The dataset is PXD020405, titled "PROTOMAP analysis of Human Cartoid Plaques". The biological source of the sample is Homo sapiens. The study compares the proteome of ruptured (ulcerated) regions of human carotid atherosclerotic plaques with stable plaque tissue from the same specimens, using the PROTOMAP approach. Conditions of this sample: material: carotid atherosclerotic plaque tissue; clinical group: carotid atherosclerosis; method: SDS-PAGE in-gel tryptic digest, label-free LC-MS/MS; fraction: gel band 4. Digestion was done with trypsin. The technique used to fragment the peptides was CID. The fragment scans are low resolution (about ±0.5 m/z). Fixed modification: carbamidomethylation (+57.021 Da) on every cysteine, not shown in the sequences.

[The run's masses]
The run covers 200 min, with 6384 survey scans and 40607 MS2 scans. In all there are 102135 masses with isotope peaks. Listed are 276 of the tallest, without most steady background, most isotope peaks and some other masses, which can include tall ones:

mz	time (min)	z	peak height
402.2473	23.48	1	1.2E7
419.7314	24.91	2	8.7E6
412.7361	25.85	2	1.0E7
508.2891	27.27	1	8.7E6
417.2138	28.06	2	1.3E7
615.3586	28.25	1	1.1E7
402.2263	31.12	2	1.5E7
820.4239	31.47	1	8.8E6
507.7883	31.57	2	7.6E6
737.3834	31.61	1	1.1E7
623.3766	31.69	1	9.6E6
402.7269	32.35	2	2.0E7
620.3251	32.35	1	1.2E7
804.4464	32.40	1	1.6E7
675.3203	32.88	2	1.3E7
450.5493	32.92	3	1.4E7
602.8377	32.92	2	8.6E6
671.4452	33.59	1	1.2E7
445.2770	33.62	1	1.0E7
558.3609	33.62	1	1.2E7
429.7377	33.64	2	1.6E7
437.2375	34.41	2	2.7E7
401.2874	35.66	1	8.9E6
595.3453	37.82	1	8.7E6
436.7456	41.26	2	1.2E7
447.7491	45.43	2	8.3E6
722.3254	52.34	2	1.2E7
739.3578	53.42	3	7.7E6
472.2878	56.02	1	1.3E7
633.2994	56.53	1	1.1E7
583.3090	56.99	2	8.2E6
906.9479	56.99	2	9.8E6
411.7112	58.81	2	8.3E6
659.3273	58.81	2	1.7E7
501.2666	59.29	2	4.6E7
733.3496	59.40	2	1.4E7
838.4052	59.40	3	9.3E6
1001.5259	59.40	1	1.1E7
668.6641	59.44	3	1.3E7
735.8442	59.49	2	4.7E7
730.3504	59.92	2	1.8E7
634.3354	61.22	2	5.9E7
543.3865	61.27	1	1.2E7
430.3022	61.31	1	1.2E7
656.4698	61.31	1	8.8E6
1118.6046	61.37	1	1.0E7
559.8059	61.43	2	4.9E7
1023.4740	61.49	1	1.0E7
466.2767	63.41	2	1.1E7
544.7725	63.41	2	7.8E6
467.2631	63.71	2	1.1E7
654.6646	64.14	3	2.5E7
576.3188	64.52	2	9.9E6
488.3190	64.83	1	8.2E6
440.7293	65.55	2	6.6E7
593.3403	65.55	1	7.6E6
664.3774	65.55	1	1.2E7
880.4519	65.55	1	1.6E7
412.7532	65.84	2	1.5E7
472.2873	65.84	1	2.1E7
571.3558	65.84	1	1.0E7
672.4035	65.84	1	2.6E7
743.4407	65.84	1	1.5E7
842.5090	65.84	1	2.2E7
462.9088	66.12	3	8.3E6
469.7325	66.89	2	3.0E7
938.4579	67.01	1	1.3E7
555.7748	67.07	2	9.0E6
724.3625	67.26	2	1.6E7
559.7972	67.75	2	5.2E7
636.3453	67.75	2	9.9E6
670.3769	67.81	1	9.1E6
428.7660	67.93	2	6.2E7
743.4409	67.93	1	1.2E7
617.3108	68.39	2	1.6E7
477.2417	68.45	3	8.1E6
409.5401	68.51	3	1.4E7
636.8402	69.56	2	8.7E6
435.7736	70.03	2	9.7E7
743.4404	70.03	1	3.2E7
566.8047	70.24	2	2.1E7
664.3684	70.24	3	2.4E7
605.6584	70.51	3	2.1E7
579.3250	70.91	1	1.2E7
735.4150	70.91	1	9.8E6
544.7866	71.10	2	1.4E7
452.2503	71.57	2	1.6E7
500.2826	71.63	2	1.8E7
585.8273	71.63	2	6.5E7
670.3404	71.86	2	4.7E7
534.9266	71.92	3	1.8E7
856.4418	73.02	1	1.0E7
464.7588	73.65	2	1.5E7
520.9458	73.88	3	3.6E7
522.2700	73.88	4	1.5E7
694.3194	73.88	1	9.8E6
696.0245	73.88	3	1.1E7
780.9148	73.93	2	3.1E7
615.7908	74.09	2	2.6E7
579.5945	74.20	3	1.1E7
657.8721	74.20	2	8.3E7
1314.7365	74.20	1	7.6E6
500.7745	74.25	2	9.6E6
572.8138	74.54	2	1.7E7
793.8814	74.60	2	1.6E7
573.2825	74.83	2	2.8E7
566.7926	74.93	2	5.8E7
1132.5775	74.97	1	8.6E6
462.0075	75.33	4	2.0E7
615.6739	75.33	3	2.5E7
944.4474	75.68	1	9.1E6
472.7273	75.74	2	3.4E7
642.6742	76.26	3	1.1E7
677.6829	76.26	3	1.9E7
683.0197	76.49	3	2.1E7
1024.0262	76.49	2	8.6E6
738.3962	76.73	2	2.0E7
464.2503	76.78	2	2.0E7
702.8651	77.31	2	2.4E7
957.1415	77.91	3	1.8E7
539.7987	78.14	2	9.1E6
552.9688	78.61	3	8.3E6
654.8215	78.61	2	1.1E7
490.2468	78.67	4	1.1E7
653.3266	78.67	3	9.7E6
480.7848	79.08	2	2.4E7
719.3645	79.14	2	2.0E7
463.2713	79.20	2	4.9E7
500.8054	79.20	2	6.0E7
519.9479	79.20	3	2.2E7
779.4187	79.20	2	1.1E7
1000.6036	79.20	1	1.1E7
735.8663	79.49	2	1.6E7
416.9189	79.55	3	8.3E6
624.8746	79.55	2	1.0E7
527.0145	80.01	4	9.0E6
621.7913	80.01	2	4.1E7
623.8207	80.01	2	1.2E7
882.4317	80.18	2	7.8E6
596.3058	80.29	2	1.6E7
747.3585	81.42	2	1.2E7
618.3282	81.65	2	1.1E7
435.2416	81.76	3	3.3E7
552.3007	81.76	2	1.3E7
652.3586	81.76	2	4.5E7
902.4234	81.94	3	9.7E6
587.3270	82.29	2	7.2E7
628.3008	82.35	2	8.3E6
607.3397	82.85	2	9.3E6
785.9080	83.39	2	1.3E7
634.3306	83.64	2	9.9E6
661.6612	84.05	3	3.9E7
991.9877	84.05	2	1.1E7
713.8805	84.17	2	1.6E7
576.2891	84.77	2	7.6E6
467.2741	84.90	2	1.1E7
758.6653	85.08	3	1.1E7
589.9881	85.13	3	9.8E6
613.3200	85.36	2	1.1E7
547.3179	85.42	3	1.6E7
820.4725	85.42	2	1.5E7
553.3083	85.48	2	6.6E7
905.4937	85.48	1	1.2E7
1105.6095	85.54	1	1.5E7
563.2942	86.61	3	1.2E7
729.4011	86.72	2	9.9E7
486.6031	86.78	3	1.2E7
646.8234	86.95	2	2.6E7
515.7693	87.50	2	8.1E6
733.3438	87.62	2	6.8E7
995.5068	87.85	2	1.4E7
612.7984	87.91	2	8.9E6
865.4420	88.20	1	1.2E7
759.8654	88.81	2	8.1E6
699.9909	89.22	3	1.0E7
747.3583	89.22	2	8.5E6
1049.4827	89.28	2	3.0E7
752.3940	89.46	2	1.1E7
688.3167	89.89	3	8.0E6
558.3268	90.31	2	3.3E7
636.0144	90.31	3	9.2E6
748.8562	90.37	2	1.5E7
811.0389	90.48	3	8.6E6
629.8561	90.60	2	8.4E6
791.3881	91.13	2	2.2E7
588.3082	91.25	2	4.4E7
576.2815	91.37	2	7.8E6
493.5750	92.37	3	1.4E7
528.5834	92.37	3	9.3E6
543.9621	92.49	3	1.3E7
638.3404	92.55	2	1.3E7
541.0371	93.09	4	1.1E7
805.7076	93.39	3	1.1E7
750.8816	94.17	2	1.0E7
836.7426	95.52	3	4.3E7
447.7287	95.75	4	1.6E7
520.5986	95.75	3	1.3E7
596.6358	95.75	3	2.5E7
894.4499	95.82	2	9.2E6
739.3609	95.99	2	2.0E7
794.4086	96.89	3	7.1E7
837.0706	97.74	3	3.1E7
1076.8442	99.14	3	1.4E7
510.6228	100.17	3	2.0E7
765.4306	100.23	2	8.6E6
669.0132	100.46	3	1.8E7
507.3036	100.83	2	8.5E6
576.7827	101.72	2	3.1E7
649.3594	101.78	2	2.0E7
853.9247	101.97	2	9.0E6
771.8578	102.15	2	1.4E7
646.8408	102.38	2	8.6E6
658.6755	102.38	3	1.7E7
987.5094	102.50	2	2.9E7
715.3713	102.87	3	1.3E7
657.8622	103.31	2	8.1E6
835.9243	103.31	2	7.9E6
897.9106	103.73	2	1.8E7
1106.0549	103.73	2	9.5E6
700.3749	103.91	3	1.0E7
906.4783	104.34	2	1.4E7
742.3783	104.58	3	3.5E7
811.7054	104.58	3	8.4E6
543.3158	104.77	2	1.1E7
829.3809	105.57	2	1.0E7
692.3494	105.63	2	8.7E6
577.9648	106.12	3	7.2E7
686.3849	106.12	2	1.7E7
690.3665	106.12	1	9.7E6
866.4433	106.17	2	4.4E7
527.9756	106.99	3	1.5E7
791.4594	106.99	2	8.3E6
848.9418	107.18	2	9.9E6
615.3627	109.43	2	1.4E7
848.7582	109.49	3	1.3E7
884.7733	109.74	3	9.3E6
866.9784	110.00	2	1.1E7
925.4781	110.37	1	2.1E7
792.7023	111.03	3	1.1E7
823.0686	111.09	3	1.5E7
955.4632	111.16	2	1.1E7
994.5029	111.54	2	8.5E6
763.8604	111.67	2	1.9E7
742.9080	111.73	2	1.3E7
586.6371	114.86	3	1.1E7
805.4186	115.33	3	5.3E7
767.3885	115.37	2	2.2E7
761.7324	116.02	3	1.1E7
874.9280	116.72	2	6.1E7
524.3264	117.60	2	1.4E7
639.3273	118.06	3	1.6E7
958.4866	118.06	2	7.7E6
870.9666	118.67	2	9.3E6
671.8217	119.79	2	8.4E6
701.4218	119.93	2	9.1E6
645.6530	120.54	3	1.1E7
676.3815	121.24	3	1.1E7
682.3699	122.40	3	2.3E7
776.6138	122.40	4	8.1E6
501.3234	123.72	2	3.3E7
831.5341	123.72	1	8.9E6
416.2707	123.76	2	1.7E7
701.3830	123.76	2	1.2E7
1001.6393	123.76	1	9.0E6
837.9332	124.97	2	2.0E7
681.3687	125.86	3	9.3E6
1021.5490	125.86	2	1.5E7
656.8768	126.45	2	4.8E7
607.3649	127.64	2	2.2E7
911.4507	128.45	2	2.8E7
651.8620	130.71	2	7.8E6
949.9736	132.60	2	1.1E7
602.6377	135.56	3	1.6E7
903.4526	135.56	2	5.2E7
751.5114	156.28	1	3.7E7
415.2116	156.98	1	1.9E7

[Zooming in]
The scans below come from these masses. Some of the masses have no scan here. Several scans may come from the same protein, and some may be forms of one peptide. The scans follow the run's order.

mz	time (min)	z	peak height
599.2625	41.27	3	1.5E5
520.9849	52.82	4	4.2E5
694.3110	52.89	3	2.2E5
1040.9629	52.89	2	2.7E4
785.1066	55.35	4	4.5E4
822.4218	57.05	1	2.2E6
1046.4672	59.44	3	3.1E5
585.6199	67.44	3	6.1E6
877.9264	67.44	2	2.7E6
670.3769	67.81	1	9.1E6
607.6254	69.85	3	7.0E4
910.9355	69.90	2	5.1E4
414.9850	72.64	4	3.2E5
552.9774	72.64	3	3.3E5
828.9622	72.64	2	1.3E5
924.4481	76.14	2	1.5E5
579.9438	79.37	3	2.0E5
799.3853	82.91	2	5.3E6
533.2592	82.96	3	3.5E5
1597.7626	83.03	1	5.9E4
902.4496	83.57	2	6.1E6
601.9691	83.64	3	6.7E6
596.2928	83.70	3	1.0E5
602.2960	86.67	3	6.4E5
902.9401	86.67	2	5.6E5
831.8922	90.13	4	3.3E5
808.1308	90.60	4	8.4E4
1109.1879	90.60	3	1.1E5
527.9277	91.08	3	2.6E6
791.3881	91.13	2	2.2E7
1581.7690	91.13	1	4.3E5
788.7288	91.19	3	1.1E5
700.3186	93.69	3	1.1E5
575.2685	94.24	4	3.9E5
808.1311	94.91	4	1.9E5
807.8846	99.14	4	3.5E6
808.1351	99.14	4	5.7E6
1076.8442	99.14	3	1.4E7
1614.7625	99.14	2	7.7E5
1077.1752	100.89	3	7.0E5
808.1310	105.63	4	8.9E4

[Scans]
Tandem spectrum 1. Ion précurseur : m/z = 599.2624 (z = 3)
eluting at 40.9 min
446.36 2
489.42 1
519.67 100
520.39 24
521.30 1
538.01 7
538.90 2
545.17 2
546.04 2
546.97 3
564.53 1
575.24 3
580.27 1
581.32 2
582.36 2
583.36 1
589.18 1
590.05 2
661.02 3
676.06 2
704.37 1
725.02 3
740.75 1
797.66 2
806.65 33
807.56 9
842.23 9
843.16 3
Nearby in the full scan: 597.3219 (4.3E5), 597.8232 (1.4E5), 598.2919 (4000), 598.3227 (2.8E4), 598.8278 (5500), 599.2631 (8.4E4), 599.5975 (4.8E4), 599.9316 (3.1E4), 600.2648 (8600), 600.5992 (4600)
Candidates, best first: {"IAYQRN[Deamidated]DDDEEEAAR": "70%", "IAYQ[Deamidated]RNDDDEEEAAR": "15%"}
Protein: Caldesmon (CALD1, Q05682)
Identified fragments (best match):
575.24	y_5
661.02	y_11++
725.02	y_12++
806.65	y_13++
842.23	y_14++
546.97	b_9++
676.06	b_11++

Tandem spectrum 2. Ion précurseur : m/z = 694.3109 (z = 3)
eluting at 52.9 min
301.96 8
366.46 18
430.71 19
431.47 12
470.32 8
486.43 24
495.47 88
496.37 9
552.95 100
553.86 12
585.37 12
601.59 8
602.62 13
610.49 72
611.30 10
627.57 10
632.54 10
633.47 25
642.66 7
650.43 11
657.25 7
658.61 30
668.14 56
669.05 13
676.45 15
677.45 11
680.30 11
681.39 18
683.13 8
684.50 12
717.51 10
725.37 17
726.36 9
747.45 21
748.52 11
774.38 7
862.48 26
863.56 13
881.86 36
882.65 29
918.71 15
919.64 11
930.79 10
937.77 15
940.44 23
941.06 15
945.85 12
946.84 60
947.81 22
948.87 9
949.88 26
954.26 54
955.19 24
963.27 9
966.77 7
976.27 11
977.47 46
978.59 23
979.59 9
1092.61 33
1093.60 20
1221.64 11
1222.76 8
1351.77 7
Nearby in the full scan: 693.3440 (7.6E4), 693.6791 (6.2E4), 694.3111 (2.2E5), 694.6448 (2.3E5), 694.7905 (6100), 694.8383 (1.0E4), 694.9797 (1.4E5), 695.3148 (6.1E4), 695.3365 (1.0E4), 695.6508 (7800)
Candidates, best first: {"IAYQRN[Deamidated]DDDEEEAARER": "90%"}
Protein: Caldesmon (CALD1, Q05682)
Identified fragments:
301.96	y_5++
366.46	y_6++
495.47	y_8++
552.95	y_9++
610.49	y_10++
668.14	y_11++
725.37	y_12++
632.54	b_5
747.45	b_6
862.48	b_7
977.47	b_8
1092.61	b_9
1221.64	b_10
954.26	b_16++
585.37	y_5-NH3
748.52	b_6 isotope
863.56	b_7 isotope
978.59	b_8 isotope
1093.60	b_9 isotope
1222.76	b_10 isotope

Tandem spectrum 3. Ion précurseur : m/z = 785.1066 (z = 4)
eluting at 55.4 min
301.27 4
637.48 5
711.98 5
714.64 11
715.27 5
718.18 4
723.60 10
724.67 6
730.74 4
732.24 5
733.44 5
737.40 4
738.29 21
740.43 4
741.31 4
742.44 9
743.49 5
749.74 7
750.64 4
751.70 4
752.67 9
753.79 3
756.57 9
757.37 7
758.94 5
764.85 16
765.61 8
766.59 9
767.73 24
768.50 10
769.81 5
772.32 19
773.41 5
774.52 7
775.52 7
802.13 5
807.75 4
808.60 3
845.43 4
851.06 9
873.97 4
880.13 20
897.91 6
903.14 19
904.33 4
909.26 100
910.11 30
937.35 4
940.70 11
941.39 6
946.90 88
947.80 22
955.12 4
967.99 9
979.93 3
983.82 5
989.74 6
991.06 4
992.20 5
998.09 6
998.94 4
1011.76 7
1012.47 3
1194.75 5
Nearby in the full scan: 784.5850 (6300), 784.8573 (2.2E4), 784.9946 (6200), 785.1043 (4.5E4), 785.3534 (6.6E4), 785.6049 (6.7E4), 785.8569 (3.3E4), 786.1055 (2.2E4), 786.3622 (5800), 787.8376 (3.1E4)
Candidates, best first: {"NGQISSEEPKQEEEREQGSDEISHHEK as its M+1 isotope": "45%", "N[Deamidated]GQISSEEPKQEEEREQGSDEISHHEK": "30%"}
Protein: Caldesmon (CALD1, Q05682), if the peptide is right
Identified fragments (best match):
637.48	y_5
764.85	y_19+++
851.06	y_21+++
880.13	y_22+++
946.90	y_24+++
845.43	b_8

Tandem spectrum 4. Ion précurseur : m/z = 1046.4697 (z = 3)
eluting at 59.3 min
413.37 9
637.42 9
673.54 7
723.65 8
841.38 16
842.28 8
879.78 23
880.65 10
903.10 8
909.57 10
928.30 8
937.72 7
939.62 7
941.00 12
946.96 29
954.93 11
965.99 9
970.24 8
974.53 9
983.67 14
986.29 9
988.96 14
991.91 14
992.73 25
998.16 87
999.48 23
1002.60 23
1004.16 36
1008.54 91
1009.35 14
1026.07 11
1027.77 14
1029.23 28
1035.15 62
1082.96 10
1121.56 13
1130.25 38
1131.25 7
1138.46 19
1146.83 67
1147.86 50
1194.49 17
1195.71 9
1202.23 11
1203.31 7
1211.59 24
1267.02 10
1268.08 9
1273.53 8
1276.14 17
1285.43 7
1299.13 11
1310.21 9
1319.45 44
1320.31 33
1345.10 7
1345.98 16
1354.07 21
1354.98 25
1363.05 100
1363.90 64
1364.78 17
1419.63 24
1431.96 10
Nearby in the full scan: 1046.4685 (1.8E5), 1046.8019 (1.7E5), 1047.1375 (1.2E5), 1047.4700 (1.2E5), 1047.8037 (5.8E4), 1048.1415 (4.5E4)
Candidates, best first: {"NGQISSEEPKQEEEREQ[Deamidated]GSDEISHHEK": "65%", "NGQISSEEPKQ[Deamidated]EEEREQGSDEISHHEK": "15%", "NGQISSEEPKQEEER[Deamidated]EQGSDEISHHEK": "10%"}
Protein: Caldesmon (CALD1, Q05682)
Identified fragments (best match):
637.42	y_5
1138.46	y_10
841.38	y_14++
970.24	y_16++
1146.83	y_19++
1211.59	y_20++
1276.14	y_21++
1319.45	y_22++
1419.63	y_24++
946.96	y_24+++
1008.54	y_26+++
1029.23	b_18++
1130.25	b_20++
1194.49	b_21++
1431.96	b_25++
954.93	b_25+++
998.16	b_26+++
1285.43	b_23-H2O++
413.37	y_3 or b_4
1354.07	b_24-H2O++ or y_23-H2O++
1363.05	y_23++ or b_24++

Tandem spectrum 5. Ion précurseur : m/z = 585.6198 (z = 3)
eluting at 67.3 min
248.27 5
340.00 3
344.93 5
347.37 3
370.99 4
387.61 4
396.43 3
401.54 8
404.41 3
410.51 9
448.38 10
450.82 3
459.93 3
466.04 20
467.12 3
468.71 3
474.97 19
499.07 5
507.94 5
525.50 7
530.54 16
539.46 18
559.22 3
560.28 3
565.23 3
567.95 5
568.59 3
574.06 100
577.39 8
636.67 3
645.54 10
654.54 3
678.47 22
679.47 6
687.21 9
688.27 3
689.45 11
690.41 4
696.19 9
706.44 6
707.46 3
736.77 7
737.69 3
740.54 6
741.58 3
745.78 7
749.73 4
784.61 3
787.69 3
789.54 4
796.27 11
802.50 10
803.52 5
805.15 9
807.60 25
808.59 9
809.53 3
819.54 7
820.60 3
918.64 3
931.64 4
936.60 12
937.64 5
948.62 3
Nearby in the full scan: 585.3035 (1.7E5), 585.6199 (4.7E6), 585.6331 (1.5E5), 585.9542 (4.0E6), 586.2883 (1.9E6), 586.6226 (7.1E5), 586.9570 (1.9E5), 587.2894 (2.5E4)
Candidates, best first: {"QERYEIEETETVTK": "99%"}
Protein: Caldesmon (CALD1, Q05682)
Identified fragments:
248.27	y_2
347.37	y_3
448.38	y_4
678.47	y_6
807.60	y_7
404.41	y_7++
936.60	y_8
525.50	y_9++
706.44	b_5
819.54	b_6
410.51	b_6++
948.62	b_7
474.97	b_7++
539.46	b_8++
654.54	b_10++
689.45	b_5-NH3
802.50	b_6-NH3
466.04	b_7-H2O++
530.54	b_8-H2O++
645.54	b_10-H2O++
696.19	b_11-H2O++
805.15	b_13++ or y_13-H2O++
679.47	y_6 isotope
690.41	b_5-NH3 isotope
707.46	b_5 isotope
803.52	b_6-NH3 isotope
808.59	y_7 isotope
820.60	b_6 isotope
937.64	y_8 isotope

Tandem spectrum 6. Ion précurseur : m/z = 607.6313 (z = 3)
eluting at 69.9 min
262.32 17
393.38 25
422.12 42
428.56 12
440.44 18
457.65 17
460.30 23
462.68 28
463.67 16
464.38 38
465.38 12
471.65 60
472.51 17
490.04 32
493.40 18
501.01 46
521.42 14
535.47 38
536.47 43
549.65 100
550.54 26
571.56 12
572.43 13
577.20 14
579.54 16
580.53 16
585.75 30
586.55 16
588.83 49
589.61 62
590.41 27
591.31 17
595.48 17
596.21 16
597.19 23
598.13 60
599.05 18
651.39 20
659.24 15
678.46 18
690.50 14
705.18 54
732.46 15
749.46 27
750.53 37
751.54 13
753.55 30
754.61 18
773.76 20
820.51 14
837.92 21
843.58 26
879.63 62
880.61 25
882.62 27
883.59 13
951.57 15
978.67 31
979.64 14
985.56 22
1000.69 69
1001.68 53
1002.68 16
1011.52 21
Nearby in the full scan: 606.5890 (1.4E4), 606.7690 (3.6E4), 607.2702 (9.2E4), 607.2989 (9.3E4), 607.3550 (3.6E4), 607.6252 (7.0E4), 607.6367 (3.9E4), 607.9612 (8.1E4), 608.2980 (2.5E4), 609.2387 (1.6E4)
Candidates, best first: {"RGSIGEN[Deamidated]QVEVM[Oxidation]VEEK": "45%", "RGSIGENQ[Deamidated]VEVM[Oxidation]VEEK": "25%"}
Protein: Caldesmon (CALD1, Q05682), if the peptide is right
Identified fragments (best match):
651.39	y_5
750.53	y_6
879.63	y_7
440.44	y_7++
978.67	y_8
490.04	y_8++
843.58	b_8
422.12	b_8++
536.47	b_10++
773.76	b_14++
572.43	a_6
751.54	y_6 isotope
880.61	y_7 isotope
979.64	y_8 isotope

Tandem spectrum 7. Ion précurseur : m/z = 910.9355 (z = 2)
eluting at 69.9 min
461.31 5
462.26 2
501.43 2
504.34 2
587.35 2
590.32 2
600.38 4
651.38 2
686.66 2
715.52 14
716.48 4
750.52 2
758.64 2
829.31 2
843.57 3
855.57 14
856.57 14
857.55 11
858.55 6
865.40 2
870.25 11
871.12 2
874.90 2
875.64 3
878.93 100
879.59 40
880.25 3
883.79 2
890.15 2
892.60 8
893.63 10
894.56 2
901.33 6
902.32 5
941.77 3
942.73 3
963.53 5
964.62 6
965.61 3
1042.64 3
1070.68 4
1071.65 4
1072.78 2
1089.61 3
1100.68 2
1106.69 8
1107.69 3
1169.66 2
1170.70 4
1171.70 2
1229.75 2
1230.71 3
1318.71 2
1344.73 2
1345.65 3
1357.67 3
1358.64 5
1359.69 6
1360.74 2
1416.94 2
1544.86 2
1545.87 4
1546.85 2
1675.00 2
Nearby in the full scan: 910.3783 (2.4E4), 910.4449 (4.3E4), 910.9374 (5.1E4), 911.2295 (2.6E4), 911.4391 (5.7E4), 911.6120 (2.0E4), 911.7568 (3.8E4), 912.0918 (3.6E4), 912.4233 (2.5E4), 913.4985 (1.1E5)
Candidates, best first: {"RGSIGEN[Deamidated]QVEVM[Oxidation]VEEK": "90%"}
Protein: Caldesmon (CALD1, Q05682)
Identified fragments:
750.52	y_6
879.59	y_7
1106.69	y_9
600.38	b_6
715.52	b_7
843.57	b_8
942.73	b_9
1071.65	b_10
1170.70	b_11
1545.87	b_14
1089.61	y_9-NH3
716.48	b_7 isotope
1072.78	b_10 isotope
1107.69	y_9 isotope
1171.70	b_11 isotope
1546.85	b_14 isotope

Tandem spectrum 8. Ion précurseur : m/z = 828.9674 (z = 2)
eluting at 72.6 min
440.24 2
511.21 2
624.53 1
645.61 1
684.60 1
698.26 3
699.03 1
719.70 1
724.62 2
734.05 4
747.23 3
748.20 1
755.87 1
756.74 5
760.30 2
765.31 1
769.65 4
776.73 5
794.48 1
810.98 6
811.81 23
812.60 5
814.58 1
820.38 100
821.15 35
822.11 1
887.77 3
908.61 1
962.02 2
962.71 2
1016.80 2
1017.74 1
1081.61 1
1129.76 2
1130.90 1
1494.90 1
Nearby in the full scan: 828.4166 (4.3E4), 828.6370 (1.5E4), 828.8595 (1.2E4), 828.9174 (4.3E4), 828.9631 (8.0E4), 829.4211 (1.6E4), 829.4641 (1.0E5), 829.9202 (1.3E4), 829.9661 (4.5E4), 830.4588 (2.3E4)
Candidates, best first: {"QQEAALELEELKKK": "90%"}
Protein: Caldesmon (CALD1, Q05682)
Identified fragments:
645.61	y_5
887.77	y_7
511.21	b_5-NH3
747.23	b_13-H2O++
820.38	precursor-H2O++

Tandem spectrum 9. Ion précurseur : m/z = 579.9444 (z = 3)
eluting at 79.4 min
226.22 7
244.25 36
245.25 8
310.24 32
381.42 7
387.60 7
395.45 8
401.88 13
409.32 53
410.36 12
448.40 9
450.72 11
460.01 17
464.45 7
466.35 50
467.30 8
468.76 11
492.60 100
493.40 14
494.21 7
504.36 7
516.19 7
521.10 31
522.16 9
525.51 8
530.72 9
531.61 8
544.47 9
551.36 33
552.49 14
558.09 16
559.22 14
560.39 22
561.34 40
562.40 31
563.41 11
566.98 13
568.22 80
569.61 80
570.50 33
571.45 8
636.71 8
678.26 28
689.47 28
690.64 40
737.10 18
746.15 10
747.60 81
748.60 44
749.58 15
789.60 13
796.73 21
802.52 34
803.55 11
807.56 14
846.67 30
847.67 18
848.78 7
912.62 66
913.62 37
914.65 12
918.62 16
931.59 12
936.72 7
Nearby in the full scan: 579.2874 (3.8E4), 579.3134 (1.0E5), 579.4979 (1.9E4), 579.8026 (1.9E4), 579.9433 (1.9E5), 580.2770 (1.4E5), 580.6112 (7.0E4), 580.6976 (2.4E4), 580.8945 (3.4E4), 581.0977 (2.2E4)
Against scan 5, this peptide measures about 17.03 Da lighter. Recurring here: scan 5's y_4, y_6, y_7, y_8 and y_9++. Shifted by that mass, divided by the ion's charge: that scan's b_5 to 689.47, b_6 to 802.52, b_6++ to 401.88, b_7 to 931.59, b_7++ to 466.35.
Candidates, best first: {"[Gln->pyro-Glu]-QERYEIEETETVTK": "99%"}
Protein: Caldesmon (CALD1, Q05682)
Identified fragments:
448.40	y_4
678.26	y_6
807.56	y_7
936.72	y_8
468.76	y_8++
525.51	y_9++
560.39	b_4
689.47	b_5
802.52	b_6
401.88	b_6++
931.59	b_7
466.35	b_7++
530.72	b_8++
746.15	b_12++
796.73	b_13++
395.45	y_7-H2O++
460.01	y_8-H2O++
737.10	b_12-H2O++
803.55	b_6 isotope

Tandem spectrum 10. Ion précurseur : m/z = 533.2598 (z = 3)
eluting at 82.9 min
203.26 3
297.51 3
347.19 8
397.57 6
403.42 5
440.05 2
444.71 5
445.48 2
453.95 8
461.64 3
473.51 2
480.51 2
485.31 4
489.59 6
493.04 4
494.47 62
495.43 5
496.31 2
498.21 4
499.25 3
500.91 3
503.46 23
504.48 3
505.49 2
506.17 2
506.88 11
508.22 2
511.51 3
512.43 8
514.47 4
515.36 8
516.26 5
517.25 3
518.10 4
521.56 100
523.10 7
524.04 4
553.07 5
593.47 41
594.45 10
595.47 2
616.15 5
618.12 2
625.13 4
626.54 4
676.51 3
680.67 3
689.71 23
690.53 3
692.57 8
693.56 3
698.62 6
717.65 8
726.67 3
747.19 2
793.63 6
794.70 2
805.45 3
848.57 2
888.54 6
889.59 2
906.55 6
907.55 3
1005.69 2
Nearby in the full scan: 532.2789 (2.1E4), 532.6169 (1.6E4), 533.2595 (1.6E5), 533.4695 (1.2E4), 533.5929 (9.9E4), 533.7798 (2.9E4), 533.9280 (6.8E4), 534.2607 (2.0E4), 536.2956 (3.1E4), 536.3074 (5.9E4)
Candidates, best first: {"TTESQEETVVM[Oxidation]SLK": "99%"}
Protein: Caldesmon (CALD1, Q05682)
Identified fragments:
494.47	y_4
593.47	y_5
692.57	y_6
793.63	y_7
397.57	y_7++
698.62	y_12++
203.26	b_2
676.51	b_6
805.45	b_7
906.55	b_8
1005.69	b_9
503.46	b_9++
689.71	y_12-H2O++
888.54	b_8-H2O
717.65	b_13-H2O++
347.19	y_6++ or y_3
495.43	y_4 isotope
594.45	y_5 isotope
693.56	y_6 isotope
794.70	y_7 isotope
889.59	b_8-H2O isotope
907.55	b_8 isotope

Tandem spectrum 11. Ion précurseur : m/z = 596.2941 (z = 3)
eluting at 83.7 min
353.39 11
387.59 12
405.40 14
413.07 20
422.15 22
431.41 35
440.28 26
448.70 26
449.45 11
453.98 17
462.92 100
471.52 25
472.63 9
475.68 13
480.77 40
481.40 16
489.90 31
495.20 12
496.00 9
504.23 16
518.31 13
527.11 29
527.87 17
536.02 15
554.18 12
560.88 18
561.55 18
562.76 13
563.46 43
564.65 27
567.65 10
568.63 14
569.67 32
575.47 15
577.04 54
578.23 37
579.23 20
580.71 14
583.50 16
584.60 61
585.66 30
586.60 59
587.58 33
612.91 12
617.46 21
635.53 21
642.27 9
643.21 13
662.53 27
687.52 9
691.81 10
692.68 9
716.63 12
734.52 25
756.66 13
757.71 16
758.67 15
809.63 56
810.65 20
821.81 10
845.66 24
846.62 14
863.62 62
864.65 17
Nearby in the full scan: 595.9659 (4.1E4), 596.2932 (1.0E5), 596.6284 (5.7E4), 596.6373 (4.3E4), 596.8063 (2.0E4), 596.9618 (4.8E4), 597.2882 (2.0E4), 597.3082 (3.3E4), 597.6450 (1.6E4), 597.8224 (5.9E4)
Candidates, best first: {"RGSIGEN[Ammonia-loss]QVEVMVEEK": "45%", "RGSIGENQ[Ammonia-loss]VEVMVEEK": "25%"}
Protein: Caldesmon (CALD1, Q05682), if the peptide is right
Identified fragments (best match):
405.40	y_3
635.53	y_5
734.52	y_6
863.62	y_7
687.52	y_12++
471.52	b_5
462.92	b_9++
577.04	b_11++
756.66	b_14++
472.63	b_5 isotope
864.65	y_7 isotope

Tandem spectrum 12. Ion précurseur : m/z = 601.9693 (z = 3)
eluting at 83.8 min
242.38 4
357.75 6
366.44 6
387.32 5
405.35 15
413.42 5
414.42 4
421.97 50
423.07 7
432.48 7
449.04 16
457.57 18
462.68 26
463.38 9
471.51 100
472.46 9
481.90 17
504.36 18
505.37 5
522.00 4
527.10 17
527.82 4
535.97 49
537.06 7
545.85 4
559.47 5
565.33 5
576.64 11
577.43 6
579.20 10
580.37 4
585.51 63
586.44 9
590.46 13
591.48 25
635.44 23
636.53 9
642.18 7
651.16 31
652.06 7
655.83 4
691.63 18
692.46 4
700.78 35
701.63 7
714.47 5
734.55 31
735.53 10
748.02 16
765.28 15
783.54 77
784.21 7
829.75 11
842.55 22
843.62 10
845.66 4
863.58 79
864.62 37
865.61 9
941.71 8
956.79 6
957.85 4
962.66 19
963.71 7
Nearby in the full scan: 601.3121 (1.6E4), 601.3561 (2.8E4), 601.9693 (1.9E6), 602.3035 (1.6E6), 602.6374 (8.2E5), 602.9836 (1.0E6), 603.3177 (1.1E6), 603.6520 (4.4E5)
Candidates, best first: {"RGSIGENQVEVMVEEK": "99%"}
Protein: Caldesmon (CALD1, Q05682)
Identified fragments:
405.35	y_3
504.36	y_4
635.44	y_5
734.55	y_6
863.58	y_7
432.48	y_7++
962.66	y_8
481.90	y_8++
545.85	y_9++
714.47	b_7
842.55	b_8
421.97	b_8++
941.71	b_9
471.51	b_9++
535.97	b_10++
585.51	b_11++
651.16	b_12++
700.78	b_13++
765.28	b_14++
829.75	b_15++
387.32	y_3-H2O
527.10	b_10-H2O++
576.64	b_11-H2O++
691.63	b_13-H2O++
505.37	y_4 isotope
636.53	y_5 isotope
735.53	y_6 isotope
843.62	b_8 isotope
864.62	y_7 isotope
963.71	y_8 isotope

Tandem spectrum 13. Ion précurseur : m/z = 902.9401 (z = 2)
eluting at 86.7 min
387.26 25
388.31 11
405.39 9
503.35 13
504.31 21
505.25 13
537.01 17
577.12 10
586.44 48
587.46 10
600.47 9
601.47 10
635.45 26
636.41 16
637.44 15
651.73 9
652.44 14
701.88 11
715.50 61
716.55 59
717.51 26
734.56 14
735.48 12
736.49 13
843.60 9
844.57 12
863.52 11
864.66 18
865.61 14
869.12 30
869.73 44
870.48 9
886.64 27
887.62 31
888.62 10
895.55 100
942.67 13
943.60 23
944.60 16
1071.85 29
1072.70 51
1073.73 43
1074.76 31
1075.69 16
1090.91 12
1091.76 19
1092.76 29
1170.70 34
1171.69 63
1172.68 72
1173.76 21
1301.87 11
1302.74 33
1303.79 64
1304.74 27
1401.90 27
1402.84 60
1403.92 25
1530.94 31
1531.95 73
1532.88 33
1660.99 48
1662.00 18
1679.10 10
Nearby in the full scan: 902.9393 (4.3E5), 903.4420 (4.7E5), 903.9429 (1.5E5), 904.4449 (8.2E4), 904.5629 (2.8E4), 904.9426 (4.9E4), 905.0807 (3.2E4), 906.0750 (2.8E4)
Compared with scan 12, this peptide measures about 0.98 Da heavier. The peaks in common include that scan's y_3, y_4, y_5, y_6 and y_7.
Candidates, best first: {"RGSIGEN[Deamidated]QVEVMVEEK": "85%"}
Protein: Caldesmon (CALD1, Q05682)
Identified fragments:
405.39	y_3
504.31	y_4
635.45	y_5
734.56	y_6
863.52	y_7
1090.91	y_9
600.47	b_6
715.50	b_7
843.60	b_8
942.67	b_9
1071.85	b_10
1170.70	b_11
1301.87	b_12
651.73	b_12++
387.26	y_3-H2O

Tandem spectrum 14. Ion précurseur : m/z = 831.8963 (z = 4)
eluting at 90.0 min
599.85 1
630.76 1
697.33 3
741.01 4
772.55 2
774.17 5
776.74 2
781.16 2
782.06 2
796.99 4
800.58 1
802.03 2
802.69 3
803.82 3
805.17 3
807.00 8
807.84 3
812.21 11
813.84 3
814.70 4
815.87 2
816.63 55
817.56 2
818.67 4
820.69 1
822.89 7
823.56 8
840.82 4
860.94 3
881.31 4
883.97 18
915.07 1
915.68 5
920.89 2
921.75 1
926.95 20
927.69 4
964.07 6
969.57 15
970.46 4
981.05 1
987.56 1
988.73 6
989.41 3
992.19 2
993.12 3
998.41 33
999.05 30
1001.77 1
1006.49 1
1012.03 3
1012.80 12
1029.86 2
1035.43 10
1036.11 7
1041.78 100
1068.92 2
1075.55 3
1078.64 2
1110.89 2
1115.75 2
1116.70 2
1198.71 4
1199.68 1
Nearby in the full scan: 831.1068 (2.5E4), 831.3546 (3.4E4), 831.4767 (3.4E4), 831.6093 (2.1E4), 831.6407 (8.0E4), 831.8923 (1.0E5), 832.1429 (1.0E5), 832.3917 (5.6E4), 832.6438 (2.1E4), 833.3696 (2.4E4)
Candidates, best first: {"TTESQEETVVMSLKN[Deamidated]GQISSEEPKQEEER as its M+1 isotope": "30%", "TTESQEETVVMSLKNGQISSEEPKQEEER as its M+2 isotope": "15%"}
Protein: Caldesmon (CALD1, Q05682), if the peptide is right
Identified fragments (best match):
823.56	y_14++
969.57	y_25+++
998.41	y_26+++

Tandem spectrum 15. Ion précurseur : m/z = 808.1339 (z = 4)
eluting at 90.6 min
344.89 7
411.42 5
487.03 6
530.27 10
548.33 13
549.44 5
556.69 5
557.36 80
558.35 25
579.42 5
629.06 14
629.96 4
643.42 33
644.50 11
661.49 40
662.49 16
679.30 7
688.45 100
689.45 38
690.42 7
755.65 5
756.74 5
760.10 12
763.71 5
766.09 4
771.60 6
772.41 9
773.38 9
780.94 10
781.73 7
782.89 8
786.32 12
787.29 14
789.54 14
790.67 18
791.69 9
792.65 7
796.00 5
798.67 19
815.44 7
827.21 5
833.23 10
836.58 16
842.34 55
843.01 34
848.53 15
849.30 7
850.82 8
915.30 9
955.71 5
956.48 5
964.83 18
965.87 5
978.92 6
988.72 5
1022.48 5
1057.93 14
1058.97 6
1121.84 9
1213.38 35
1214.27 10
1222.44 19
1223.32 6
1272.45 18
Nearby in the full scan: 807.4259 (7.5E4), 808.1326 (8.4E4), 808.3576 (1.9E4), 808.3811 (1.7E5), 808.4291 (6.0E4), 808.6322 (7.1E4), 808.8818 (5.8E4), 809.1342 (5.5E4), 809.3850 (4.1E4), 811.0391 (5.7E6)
Candidates, best first: {"QKQEEESLGQVTDQ[Deamidated]VEVNAQNSVPDEEAK": "20%", "QKQEEESLGQVTDQVEVN[Deamidated]AQNSVPDEEAK": "20%", "Q[Deamidated]KQEEESLGQVTDQVEVNAQNSVPDEEAK": "10%", "QKQ[Deamidated]EEESLGQVTDQVEVNAQNSVPDEEAK": "10%"}
Protein: Caldesmon (CALD1, Q05682), if the peptide is right
Identified fragments (best match):
688.45	y_6
344.89	y_6++
787.29	y_7
988.72	y_9
643.42	b_5
772.41	b_6
487.03	b_8++
579.42	b_10++
629.06	b_11++
1057.93	b_19++
1121.84	b_20++
1222.44	b_22++
1213.38	b_22-H2O++
644.50	b_5 isotope
689.45	y_6 isotope

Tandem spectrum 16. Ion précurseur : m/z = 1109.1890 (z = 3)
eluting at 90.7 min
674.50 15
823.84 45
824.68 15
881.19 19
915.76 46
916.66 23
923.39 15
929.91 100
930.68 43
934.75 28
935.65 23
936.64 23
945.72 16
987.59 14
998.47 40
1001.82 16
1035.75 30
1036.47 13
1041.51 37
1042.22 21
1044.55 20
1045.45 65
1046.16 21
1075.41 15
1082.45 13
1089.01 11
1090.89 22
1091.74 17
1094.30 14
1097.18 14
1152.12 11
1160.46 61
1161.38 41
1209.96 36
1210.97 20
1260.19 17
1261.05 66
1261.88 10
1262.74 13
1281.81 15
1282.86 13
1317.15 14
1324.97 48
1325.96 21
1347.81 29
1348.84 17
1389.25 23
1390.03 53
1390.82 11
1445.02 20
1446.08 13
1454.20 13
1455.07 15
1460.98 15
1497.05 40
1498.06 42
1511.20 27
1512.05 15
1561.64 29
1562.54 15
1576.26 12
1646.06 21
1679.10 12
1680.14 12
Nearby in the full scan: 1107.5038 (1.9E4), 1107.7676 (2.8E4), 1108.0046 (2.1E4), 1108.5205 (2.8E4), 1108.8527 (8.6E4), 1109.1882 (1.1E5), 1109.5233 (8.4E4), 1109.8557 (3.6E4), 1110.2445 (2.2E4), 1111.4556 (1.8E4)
Candidates, best first: {"TTESQEETVVMSLKN[Deamidated]GQISSEEPKQEEER as its M+2 isotope": "40%"}
Protein: Caldesmon (CALD1, Q05682), if the peptide is right
Identified fragments:
915.76	y_7
1044.55	y_8
1347.81	y_11
674.50	y_11++
1460.98	y_12
1646.06	y_14
823.84	y_14++
881.19	y_15++
1001.82	y_17++
1045.45	y_18++
1160.46	y_20++
1209.96	y_21++
1324.97	y_23++
1389.25	y_24++
1497.05	y_26++
998.47	y_26+++
1561.64	y_27++
1041.51	y_27+++
1679.10	b_15
987.59	b_9-H2O
916.66	y_7 isotope
1348.84	y_11 isotope
1680.14	b_15 isotope

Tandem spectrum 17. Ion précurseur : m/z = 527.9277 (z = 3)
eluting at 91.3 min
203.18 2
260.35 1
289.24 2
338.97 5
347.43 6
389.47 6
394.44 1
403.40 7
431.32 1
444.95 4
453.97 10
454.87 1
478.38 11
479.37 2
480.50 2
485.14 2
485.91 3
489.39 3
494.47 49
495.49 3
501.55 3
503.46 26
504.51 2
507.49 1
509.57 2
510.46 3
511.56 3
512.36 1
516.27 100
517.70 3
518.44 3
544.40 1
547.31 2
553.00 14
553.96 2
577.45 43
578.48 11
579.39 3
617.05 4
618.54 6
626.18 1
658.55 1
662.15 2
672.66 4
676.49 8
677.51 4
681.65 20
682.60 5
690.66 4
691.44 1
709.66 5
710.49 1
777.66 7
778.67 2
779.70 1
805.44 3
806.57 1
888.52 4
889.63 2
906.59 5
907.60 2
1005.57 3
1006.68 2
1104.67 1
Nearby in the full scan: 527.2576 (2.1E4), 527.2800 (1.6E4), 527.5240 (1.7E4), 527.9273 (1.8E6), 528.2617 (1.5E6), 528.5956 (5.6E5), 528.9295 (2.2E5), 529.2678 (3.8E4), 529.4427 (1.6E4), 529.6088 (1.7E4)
Against scan 10, the neutral mass is about 16.00 Da lighter. Recurring here: that scan's b_2, b_7, b_9 and b_9++. Moved by the same mass, divided by the ion's charge: that scan's y_4 to 478.38, y_5 to 577.45, y_7 to 777.66, y_7++ to 389.47, y_12++ to 690.66.
Candidates, best first: {"TTESQEETVVMSLK": "99%"}
Protein: Caldesmon (CALD1, Q05682)
Identified fragments:
347.43	y_3
478.38	y_4
577.45	y_5
777.66	y_7
389.47	y_7++
518.44	y_9++
690.66	y_12++
203.18	b_2
805.44	b_7
403.40	b_7++
1005.57	b_9
503.46	b_9++
1104.67	b_10
553.00	b_10++
618.54	b_11++
662.15	b_12++
681.65	y_12-H2O++
494.47	b_9-H2O++
709.66	b_13-H2O++
453.97	y_8++ or b_8++
676.49	y_6 or b_6
479.37	y_4 isotope
578.48	y_5 isotope
778.67	y_7 isotope
806.57	b_7 isotope
1006.68	b_9 isotope

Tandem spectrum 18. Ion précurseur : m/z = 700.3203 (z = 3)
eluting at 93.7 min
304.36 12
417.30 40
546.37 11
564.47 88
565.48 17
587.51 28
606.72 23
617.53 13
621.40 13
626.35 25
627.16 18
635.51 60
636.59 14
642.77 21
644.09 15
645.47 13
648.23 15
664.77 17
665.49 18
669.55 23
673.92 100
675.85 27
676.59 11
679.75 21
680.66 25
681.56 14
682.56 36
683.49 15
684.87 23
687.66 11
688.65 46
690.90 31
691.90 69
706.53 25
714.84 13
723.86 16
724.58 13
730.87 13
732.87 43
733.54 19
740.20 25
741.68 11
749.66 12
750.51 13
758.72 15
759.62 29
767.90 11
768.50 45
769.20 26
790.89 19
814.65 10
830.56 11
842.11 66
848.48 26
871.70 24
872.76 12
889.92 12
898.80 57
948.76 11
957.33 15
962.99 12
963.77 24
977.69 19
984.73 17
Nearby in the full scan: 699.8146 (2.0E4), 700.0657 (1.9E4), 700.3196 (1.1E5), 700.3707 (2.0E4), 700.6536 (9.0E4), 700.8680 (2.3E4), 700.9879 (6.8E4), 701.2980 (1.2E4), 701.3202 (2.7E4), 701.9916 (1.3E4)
Candidates, best first: {"TTTTN[Deamidated]TQVEGDDEAAFLER": "50%", "TTTTNTQ[Deamidated]VEGDDEAAFLER": "45%"}
Protein: Caldesmon (CALD1, Q05682)
Identified fragments (best match):
417.30	y_3
564.47	y_4
635.51	y_5
706.53	y_6
626.35	y_11++
675.85	y_12++
740.20	y_13++
621.40	b_6
848.48	b_8
732.87	b_14++
768.50	b_15++
842.11	b_16++
962.99	b_18++
688.65	b_13-H2O++
304.36	y_2 or b_3
898.80	y_16++ or b_17++
565.48	y_4 isotope
636.59	y_5 isotope

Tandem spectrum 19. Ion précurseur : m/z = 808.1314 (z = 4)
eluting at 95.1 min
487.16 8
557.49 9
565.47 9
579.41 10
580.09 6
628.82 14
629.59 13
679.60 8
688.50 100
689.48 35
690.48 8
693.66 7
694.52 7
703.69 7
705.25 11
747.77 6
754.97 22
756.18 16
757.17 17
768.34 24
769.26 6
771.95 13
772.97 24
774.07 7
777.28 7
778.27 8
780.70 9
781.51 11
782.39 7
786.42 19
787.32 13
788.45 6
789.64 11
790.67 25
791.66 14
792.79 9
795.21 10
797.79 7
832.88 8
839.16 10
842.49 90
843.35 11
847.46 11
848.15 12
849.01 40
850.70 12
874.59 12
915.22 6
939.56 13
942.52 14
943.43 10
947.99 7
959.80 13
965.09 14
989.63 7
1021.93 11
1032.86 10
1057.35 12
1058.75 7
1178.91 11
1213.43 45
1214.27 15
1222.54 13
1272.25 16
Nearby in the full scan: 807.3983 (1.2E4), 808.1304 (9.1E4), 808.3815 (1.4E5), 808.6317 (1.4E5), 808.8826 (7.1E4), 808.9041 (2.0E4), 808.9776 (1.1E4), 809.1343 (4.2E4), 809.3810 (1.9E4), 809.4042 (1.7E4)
Candidates, best first: {"QKQ[Deamidated]EEESLGQVTDQVEVNAQNSVPDEEAK": "30%", "QKQEEESLGQVTDQ[Deamidated]VEVNAQNSVPDEEAK": "15%", "Q[Deamidated]KQEEESLGQVTDQVEVNAQNSVPDEEAK": "15%", "QKQEEESLGQVTDQVEVN[Deamidated]AQNSVPDEEAK": "10%"}
Protein: Caldesmon (CALD1, Q05682), if the peptide is right
Identified fragments (best match):
688.50	y_6
965.09	b_17++
1021.93	b_18++
1057.35	b_19++
1178.91	b_21++
1222.54	b_22++
1213.43	b_22-H2O++ or b_22-NH3++
689.48	y_6 isotope

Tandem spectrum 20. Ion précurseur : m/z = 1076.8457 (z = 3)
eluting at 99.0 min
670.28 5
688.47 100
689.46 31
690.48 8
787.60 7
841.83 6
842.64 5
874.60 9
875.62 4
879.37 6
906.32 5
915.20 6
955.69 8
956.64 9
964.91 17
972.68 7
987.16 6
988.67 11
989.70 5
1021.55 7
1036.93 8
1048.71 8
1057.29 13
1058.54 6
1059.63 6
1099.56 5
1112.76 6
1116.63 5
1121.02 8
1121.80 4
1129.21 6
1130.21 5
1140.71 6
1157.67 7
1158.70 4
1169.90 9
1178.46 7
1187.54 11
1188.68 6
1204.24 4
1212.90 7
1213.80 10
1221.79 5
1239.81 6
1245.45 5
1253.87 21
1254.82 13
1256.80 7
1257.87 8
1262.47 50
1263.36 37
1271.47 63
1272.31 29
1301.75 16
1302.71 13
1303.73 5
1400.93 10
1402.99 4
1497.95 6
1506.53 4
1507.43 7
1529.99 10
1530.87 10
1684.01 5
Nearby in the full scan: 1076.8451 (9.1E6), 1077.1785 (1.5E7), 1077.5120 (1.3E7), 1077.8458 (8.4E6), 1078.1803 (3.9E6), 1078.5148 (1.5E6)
Candidates, best first: {"QKQEEESLGQVTDQVEVNAQNSVPDEEAK": "99%"}
Protein: Caldesmon (CALD1, Q05682)
Identified fragments:
688.47	y_6
787.60	y_7
874.60	y_8
988.67	y_9
1116.63	y_10
1187.54	y_11
1301.75	y_12
1400.93	y_13
1529.99	y_14
879.37	y_16++
987.16	y_18++
1036.93	y_19++
1129.21	y_21++
972.68	b_8
1157.67	b_10
1256.80	b_11
915.20	b_16++
964.91	b_17++
1057.29	b_19++
1178.46	b_21++
1221.79	b_22++
1271.47	b_23++
1506.53	b_27++
1140.71	b_10-NH3
1239.81	b_11-NH3
1262.47	b_23-H2O++
1121.02	b_20++ or y_21-NH3++
689.46	y_6 isotope
875.62	y_8 isotope
989.70	y_9 isotope
1158.70	b_10 isotope
1188.68	y_11 isotope
1302.71	y_12 isotope
1530.87	y_14 isotope

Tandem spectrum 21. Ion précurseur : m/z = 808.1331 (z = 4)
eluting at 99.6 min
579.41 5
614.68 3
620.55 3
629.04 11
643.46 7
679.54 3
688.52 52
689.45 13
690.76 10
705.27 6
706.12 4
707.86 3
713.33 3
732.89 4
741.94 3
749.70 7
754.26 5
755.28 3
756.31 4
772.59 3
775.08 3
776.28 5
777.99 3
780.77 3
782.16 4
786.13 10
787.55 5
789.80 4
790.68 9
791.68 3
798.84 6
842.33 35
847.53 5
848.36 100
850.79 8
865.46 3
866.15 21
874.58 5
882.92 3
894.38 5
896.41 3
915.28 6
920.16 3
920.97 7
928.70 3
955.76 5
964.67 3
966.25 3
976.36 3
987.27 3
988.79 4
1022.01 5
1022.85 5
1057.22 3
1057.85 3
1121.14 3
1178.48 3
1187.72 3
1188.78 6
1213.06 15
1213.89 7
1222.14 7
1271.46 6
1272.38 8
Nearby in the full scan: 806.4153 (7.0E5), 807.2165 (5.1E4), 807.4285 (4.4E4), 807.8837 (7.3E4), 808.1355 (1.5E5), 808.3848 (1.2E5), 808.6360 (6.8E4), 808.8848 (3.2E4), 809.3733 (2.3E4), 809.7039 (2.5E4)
Candidates, best first: {"QKQEEESLGQVTDQVEVN[Deamidated]AQNSVPDEEAK": "30%", "QKQEEESLGQVTDQ[Deamidated]VEVNAQNSVPDEEAK": "25%", "QKQEEESLGQ[Deamidated]VTDQVEVNAQNSVPDEEAK": "10%", "QKQEEESLGQVTDQVEVNAQN[Deamidated]SVPDEEAK": "5%"}
Protein: Caldesmon (CALD1, Q05682), if the peptide is right
Identified fragments (best match):
688.52	y_6
629.04	b_11++
842.33	b_7-NH3
1213.06	b_22-H2O++
689.45	y_6 isotope

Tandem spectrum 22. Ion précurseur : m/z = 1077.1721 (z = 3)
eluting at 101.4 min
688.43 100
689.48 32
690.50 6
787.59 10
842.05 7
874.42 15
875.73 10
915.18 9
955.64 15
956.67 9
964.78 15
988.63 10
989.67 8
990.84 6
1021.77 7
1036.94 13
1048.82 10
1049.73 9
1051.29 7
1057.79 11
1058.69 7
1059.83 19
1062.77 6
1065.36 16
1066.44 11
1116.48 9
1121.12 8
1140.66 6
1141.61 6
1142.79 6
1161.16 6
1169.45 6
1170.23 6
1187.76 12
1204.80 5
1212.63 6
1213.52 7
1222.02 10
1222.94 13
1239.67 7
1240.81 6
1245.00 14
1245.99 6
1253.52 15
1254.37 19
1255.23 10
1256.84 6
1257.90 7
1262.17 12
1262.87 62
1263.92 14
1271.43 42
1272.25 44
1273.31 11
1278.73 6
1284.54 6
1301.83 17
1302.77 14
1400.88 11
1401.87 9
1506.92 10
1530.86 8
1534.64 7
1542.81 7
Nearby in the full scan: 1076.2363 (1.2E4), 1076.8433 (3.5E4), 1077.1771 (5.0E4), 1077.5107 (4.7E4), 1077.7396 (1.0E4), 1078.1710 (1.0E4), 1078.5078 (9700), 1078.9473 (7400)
Candidates, best first: {"QKQEEESLGQVTDQVEVN[Deamidated]AQNSVPDEEAK": "40%", "QKQEEESLGQVTDQ[Deamidated]VEVNAQNSVPDEEAK": "15%", "Q[Deamidated]KQEEESLGQVTDQVEVNAQNSVPDEEAK": "10%", "QKQEEESLGQ[Deamidated]VTDQVEVNAQNSVPDEEAK": "10%"}
Protein: Caldesmon (CALD1, Q05682), if the peptide is right
Identified fragments (best match):
688.43	y_6
787.59	y_7
874.42	y_8
988.63	y_9
1187.76	y_11
1302.77	y_12
1530.86	y_14
1256.84	b_11
915.18	b_16++
964.78	b_17++
1057.79	b_19++
1271.43	b_23++
1506.92	b_27++
1140.66	b_10-NH3
1239.67	b_11-NH3
1048.82	b_19-H2O++
1262.87	b_23-H2O++
955.64	b_17-H2O++ or b_8-NH3
689.48	y_6 isotope
1240.81	b_11-NH3 isotope

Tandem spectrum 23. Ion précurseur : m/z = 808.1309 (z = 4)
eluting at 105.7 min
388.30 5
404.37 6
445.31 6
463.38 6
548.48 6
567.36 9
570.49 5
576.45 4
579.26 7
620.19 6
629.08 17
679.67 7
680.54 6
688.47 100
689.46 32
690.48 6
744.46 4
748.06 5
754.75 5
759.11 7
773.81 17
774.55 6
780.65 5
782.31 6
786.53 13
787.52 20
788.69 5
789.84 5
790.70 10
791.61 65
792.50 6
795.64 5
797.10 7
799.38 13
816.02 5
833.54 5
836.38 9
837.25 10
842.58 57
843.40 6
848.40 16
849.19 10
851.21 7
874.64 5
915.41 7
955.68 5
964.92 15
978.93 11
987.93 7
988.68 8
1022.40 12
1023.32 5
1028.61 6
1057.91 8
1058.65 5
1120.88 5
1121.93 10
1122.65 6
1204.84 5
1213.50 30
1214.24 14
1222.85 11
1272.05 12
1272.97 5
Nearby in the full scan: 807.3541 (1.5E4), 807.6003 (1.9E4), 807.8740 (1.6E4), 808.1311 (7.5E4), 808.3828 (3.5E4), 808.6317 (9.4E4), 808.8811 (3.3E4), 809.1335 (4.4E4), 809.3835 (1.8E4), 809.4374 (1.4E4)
Candidates, best first: {"QKQEEESLGQVTDQ[Deamidated]VEVNAQNSVPDEEAK": "25%", "Q[Deamidated]KQEEESLGQVTDQVEVNAQNSVPDEEAK": "20%", "QKQ[Deamidated]EEESLGQVTDQVEVNAQNSVPDEEAK": "20%", "QKQEEESLGQ[Deamidated]VTDQVEVNAQNSVPDEEAK": "10%"}
Protein: Caldesmon (CALD1, Q05682), if the peptide is right
Identified fragments (best match):
688.47	y_6
787.52	y_7
874.64	y_8
988.68	y_9
629.08	b_11++
851.21	b_15++
964.92	b_17++
1022.40	b_18++
1057.91	b_19++
1121.93	b_20++
1272.05	b_23++
689.46	y_6 isotope
788.69	y_7 isotope

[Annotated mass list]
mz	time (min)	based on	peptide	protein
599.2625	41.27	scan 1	IAYQRN[Deamidated]DDDEEEAAR (site uncertain)	CALD1
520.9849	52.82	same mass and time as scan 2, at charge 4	IAYQRN[Deamidated]DDDEEEAARER	CALD1
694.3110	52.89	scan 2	IAYQRN[Deamidated]DDDEEEAARER	CALD1
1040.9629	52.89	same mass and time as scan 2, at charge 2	IAYQRN[Deamidated]DDDEEEAARER	CALD1
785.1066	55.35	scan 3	NGQISSEEPKQEEEREQGSDEISHHEK as its M+1 isotope (only a guess)	CALD1, if the peptide is right
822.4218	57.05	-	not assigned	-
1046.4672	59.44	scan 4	NGQISSEEPKQEEEREQ[Deamidated]GSDEISHHEK (site uncertain)	CALD1
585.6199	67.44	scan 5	QERYEIEETETVTK	CALD1
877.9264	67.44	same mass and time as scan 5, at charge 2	QERYEIEETETVTK	CALD1
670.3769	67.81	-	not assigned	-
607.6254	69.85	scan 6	RGSIGEN[Deamidated]QVEVM[Oxidation]VEEK (only a guess)	CALD1, if the peptide is right
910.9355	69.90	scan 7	RGSIGEN[Deamidated]QVEVM[Oxidation]VEEK	CALD1
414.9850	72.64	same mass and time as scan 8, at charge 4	QQEAALELEELKKK	CALD1
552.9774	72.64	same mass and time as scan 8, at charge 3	QQEAALELEELKKK	CALD1
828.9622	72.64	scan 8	QQEAALELEELKKK	CALD1
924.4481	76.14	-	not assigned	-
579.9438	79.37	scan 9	[Gln->pyro-Glu]-QERYEIEETETVTK	CALD1
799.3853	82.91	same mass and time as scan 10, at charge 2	TTESQEETVVM[Oxidation]SLK	CALD1
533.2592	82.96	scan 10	TTESQEETVVM[Oxidation]SLK	CALD1
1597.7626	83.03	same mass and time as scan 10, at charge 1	TTESQEETVVM[Oxidation]SLK	CALD1
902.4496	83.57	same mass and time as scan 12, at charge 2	RGSIGENQVEVMVEEK	CALD1
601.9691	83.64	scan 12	RGSIGENQVEVMVEEK	CALD1
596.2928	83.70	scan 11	RGSIGEN[Ammonia-loss]QVEVMVEEK (only a guess)	CALD1, if the peptide is right
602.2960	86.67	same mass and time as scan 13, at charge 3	RGSIGEN[Deamidated]QVEVMVEEK	CALD1
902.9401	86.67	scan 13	RGSIGEN[Deamidated]QVEVMVEEK	CALD1
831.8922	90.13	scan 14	TTESQEETVVMSLKN[Deamidated]GQISSEEPKQEEER as its M+1 isotope (only a guess)	CALD1, if the peptide is right
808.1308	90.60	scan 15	QKQEEESLGQVTDQ[Deamidated]VEVNAQNSVPDEEAK (only a guess)	CALD1, if the peptide is right
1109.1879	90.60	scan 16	TTESQEETVVMSLKN[Deamidated]GQISSEEPKQEEER as its M+2 isotope (only a guess)	CALD1, if the peptide is right
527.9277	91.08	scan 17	TTESQEETVVMSLK	CALD1
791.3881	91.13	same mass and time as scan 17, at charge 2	TTESQEETVVMSLK	CALD1
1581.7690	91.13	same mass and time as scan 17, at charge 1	TTESQEETVVMSLK	CALD1
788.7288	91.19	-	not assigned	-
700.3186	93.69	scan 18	TTTTN[Deamidated]TQVEGDDEAAFLER (site uncertain)	CALD1
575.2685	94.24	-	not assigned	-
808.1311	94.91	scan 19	QKQ[Deamidated]EEESLGQVTDQVEVNAQNSVPDEEAK (only a guess)	CALD1, if the peptide is right
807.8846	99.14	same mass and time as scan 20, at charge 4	QKQEEESLGQVTDQVEVNAQNSVPDEEAK	CALD1
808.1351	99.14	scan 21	QKQEEESLGQVTDQVEVN[Deamidated]AQNSVPDEEAK (only a guess)	CALD1, if the peptide is right
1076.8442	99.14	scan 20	QKQEEESLGQVTDQVEVNAQNSVPDEEAK	CALD1
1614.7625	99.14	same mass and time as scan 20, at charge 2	QKQEEESLGQVTDQVEVNAQNSVPDEEAK	CALD1
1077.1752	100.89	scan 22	QKQEEESLGQVTDQVEVN[Deamidated]AQNSVPDEEAK (only a guess)	CALD1, if the peptide is right
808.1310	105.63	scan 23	QKQEEESLGQVTDQ[Deamidated]VEVNAQNSVPDEEAK (only a guess)	CALD1, if the peptide is right

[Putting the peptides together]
- Scans 1, 2, 4, 5, 7, 8, 9, 10, 12, 13, 17, 18 and 20: 9 peptides of Caldesmon (CALD1, Q05682). These scans cover residues 25-41, 52-99, 157-170, 200-256 and 558-571 of its 793 residues. Scans 3, 6, 11, 14, 15, 16, 19, 21, 22 and 23 may belong here too.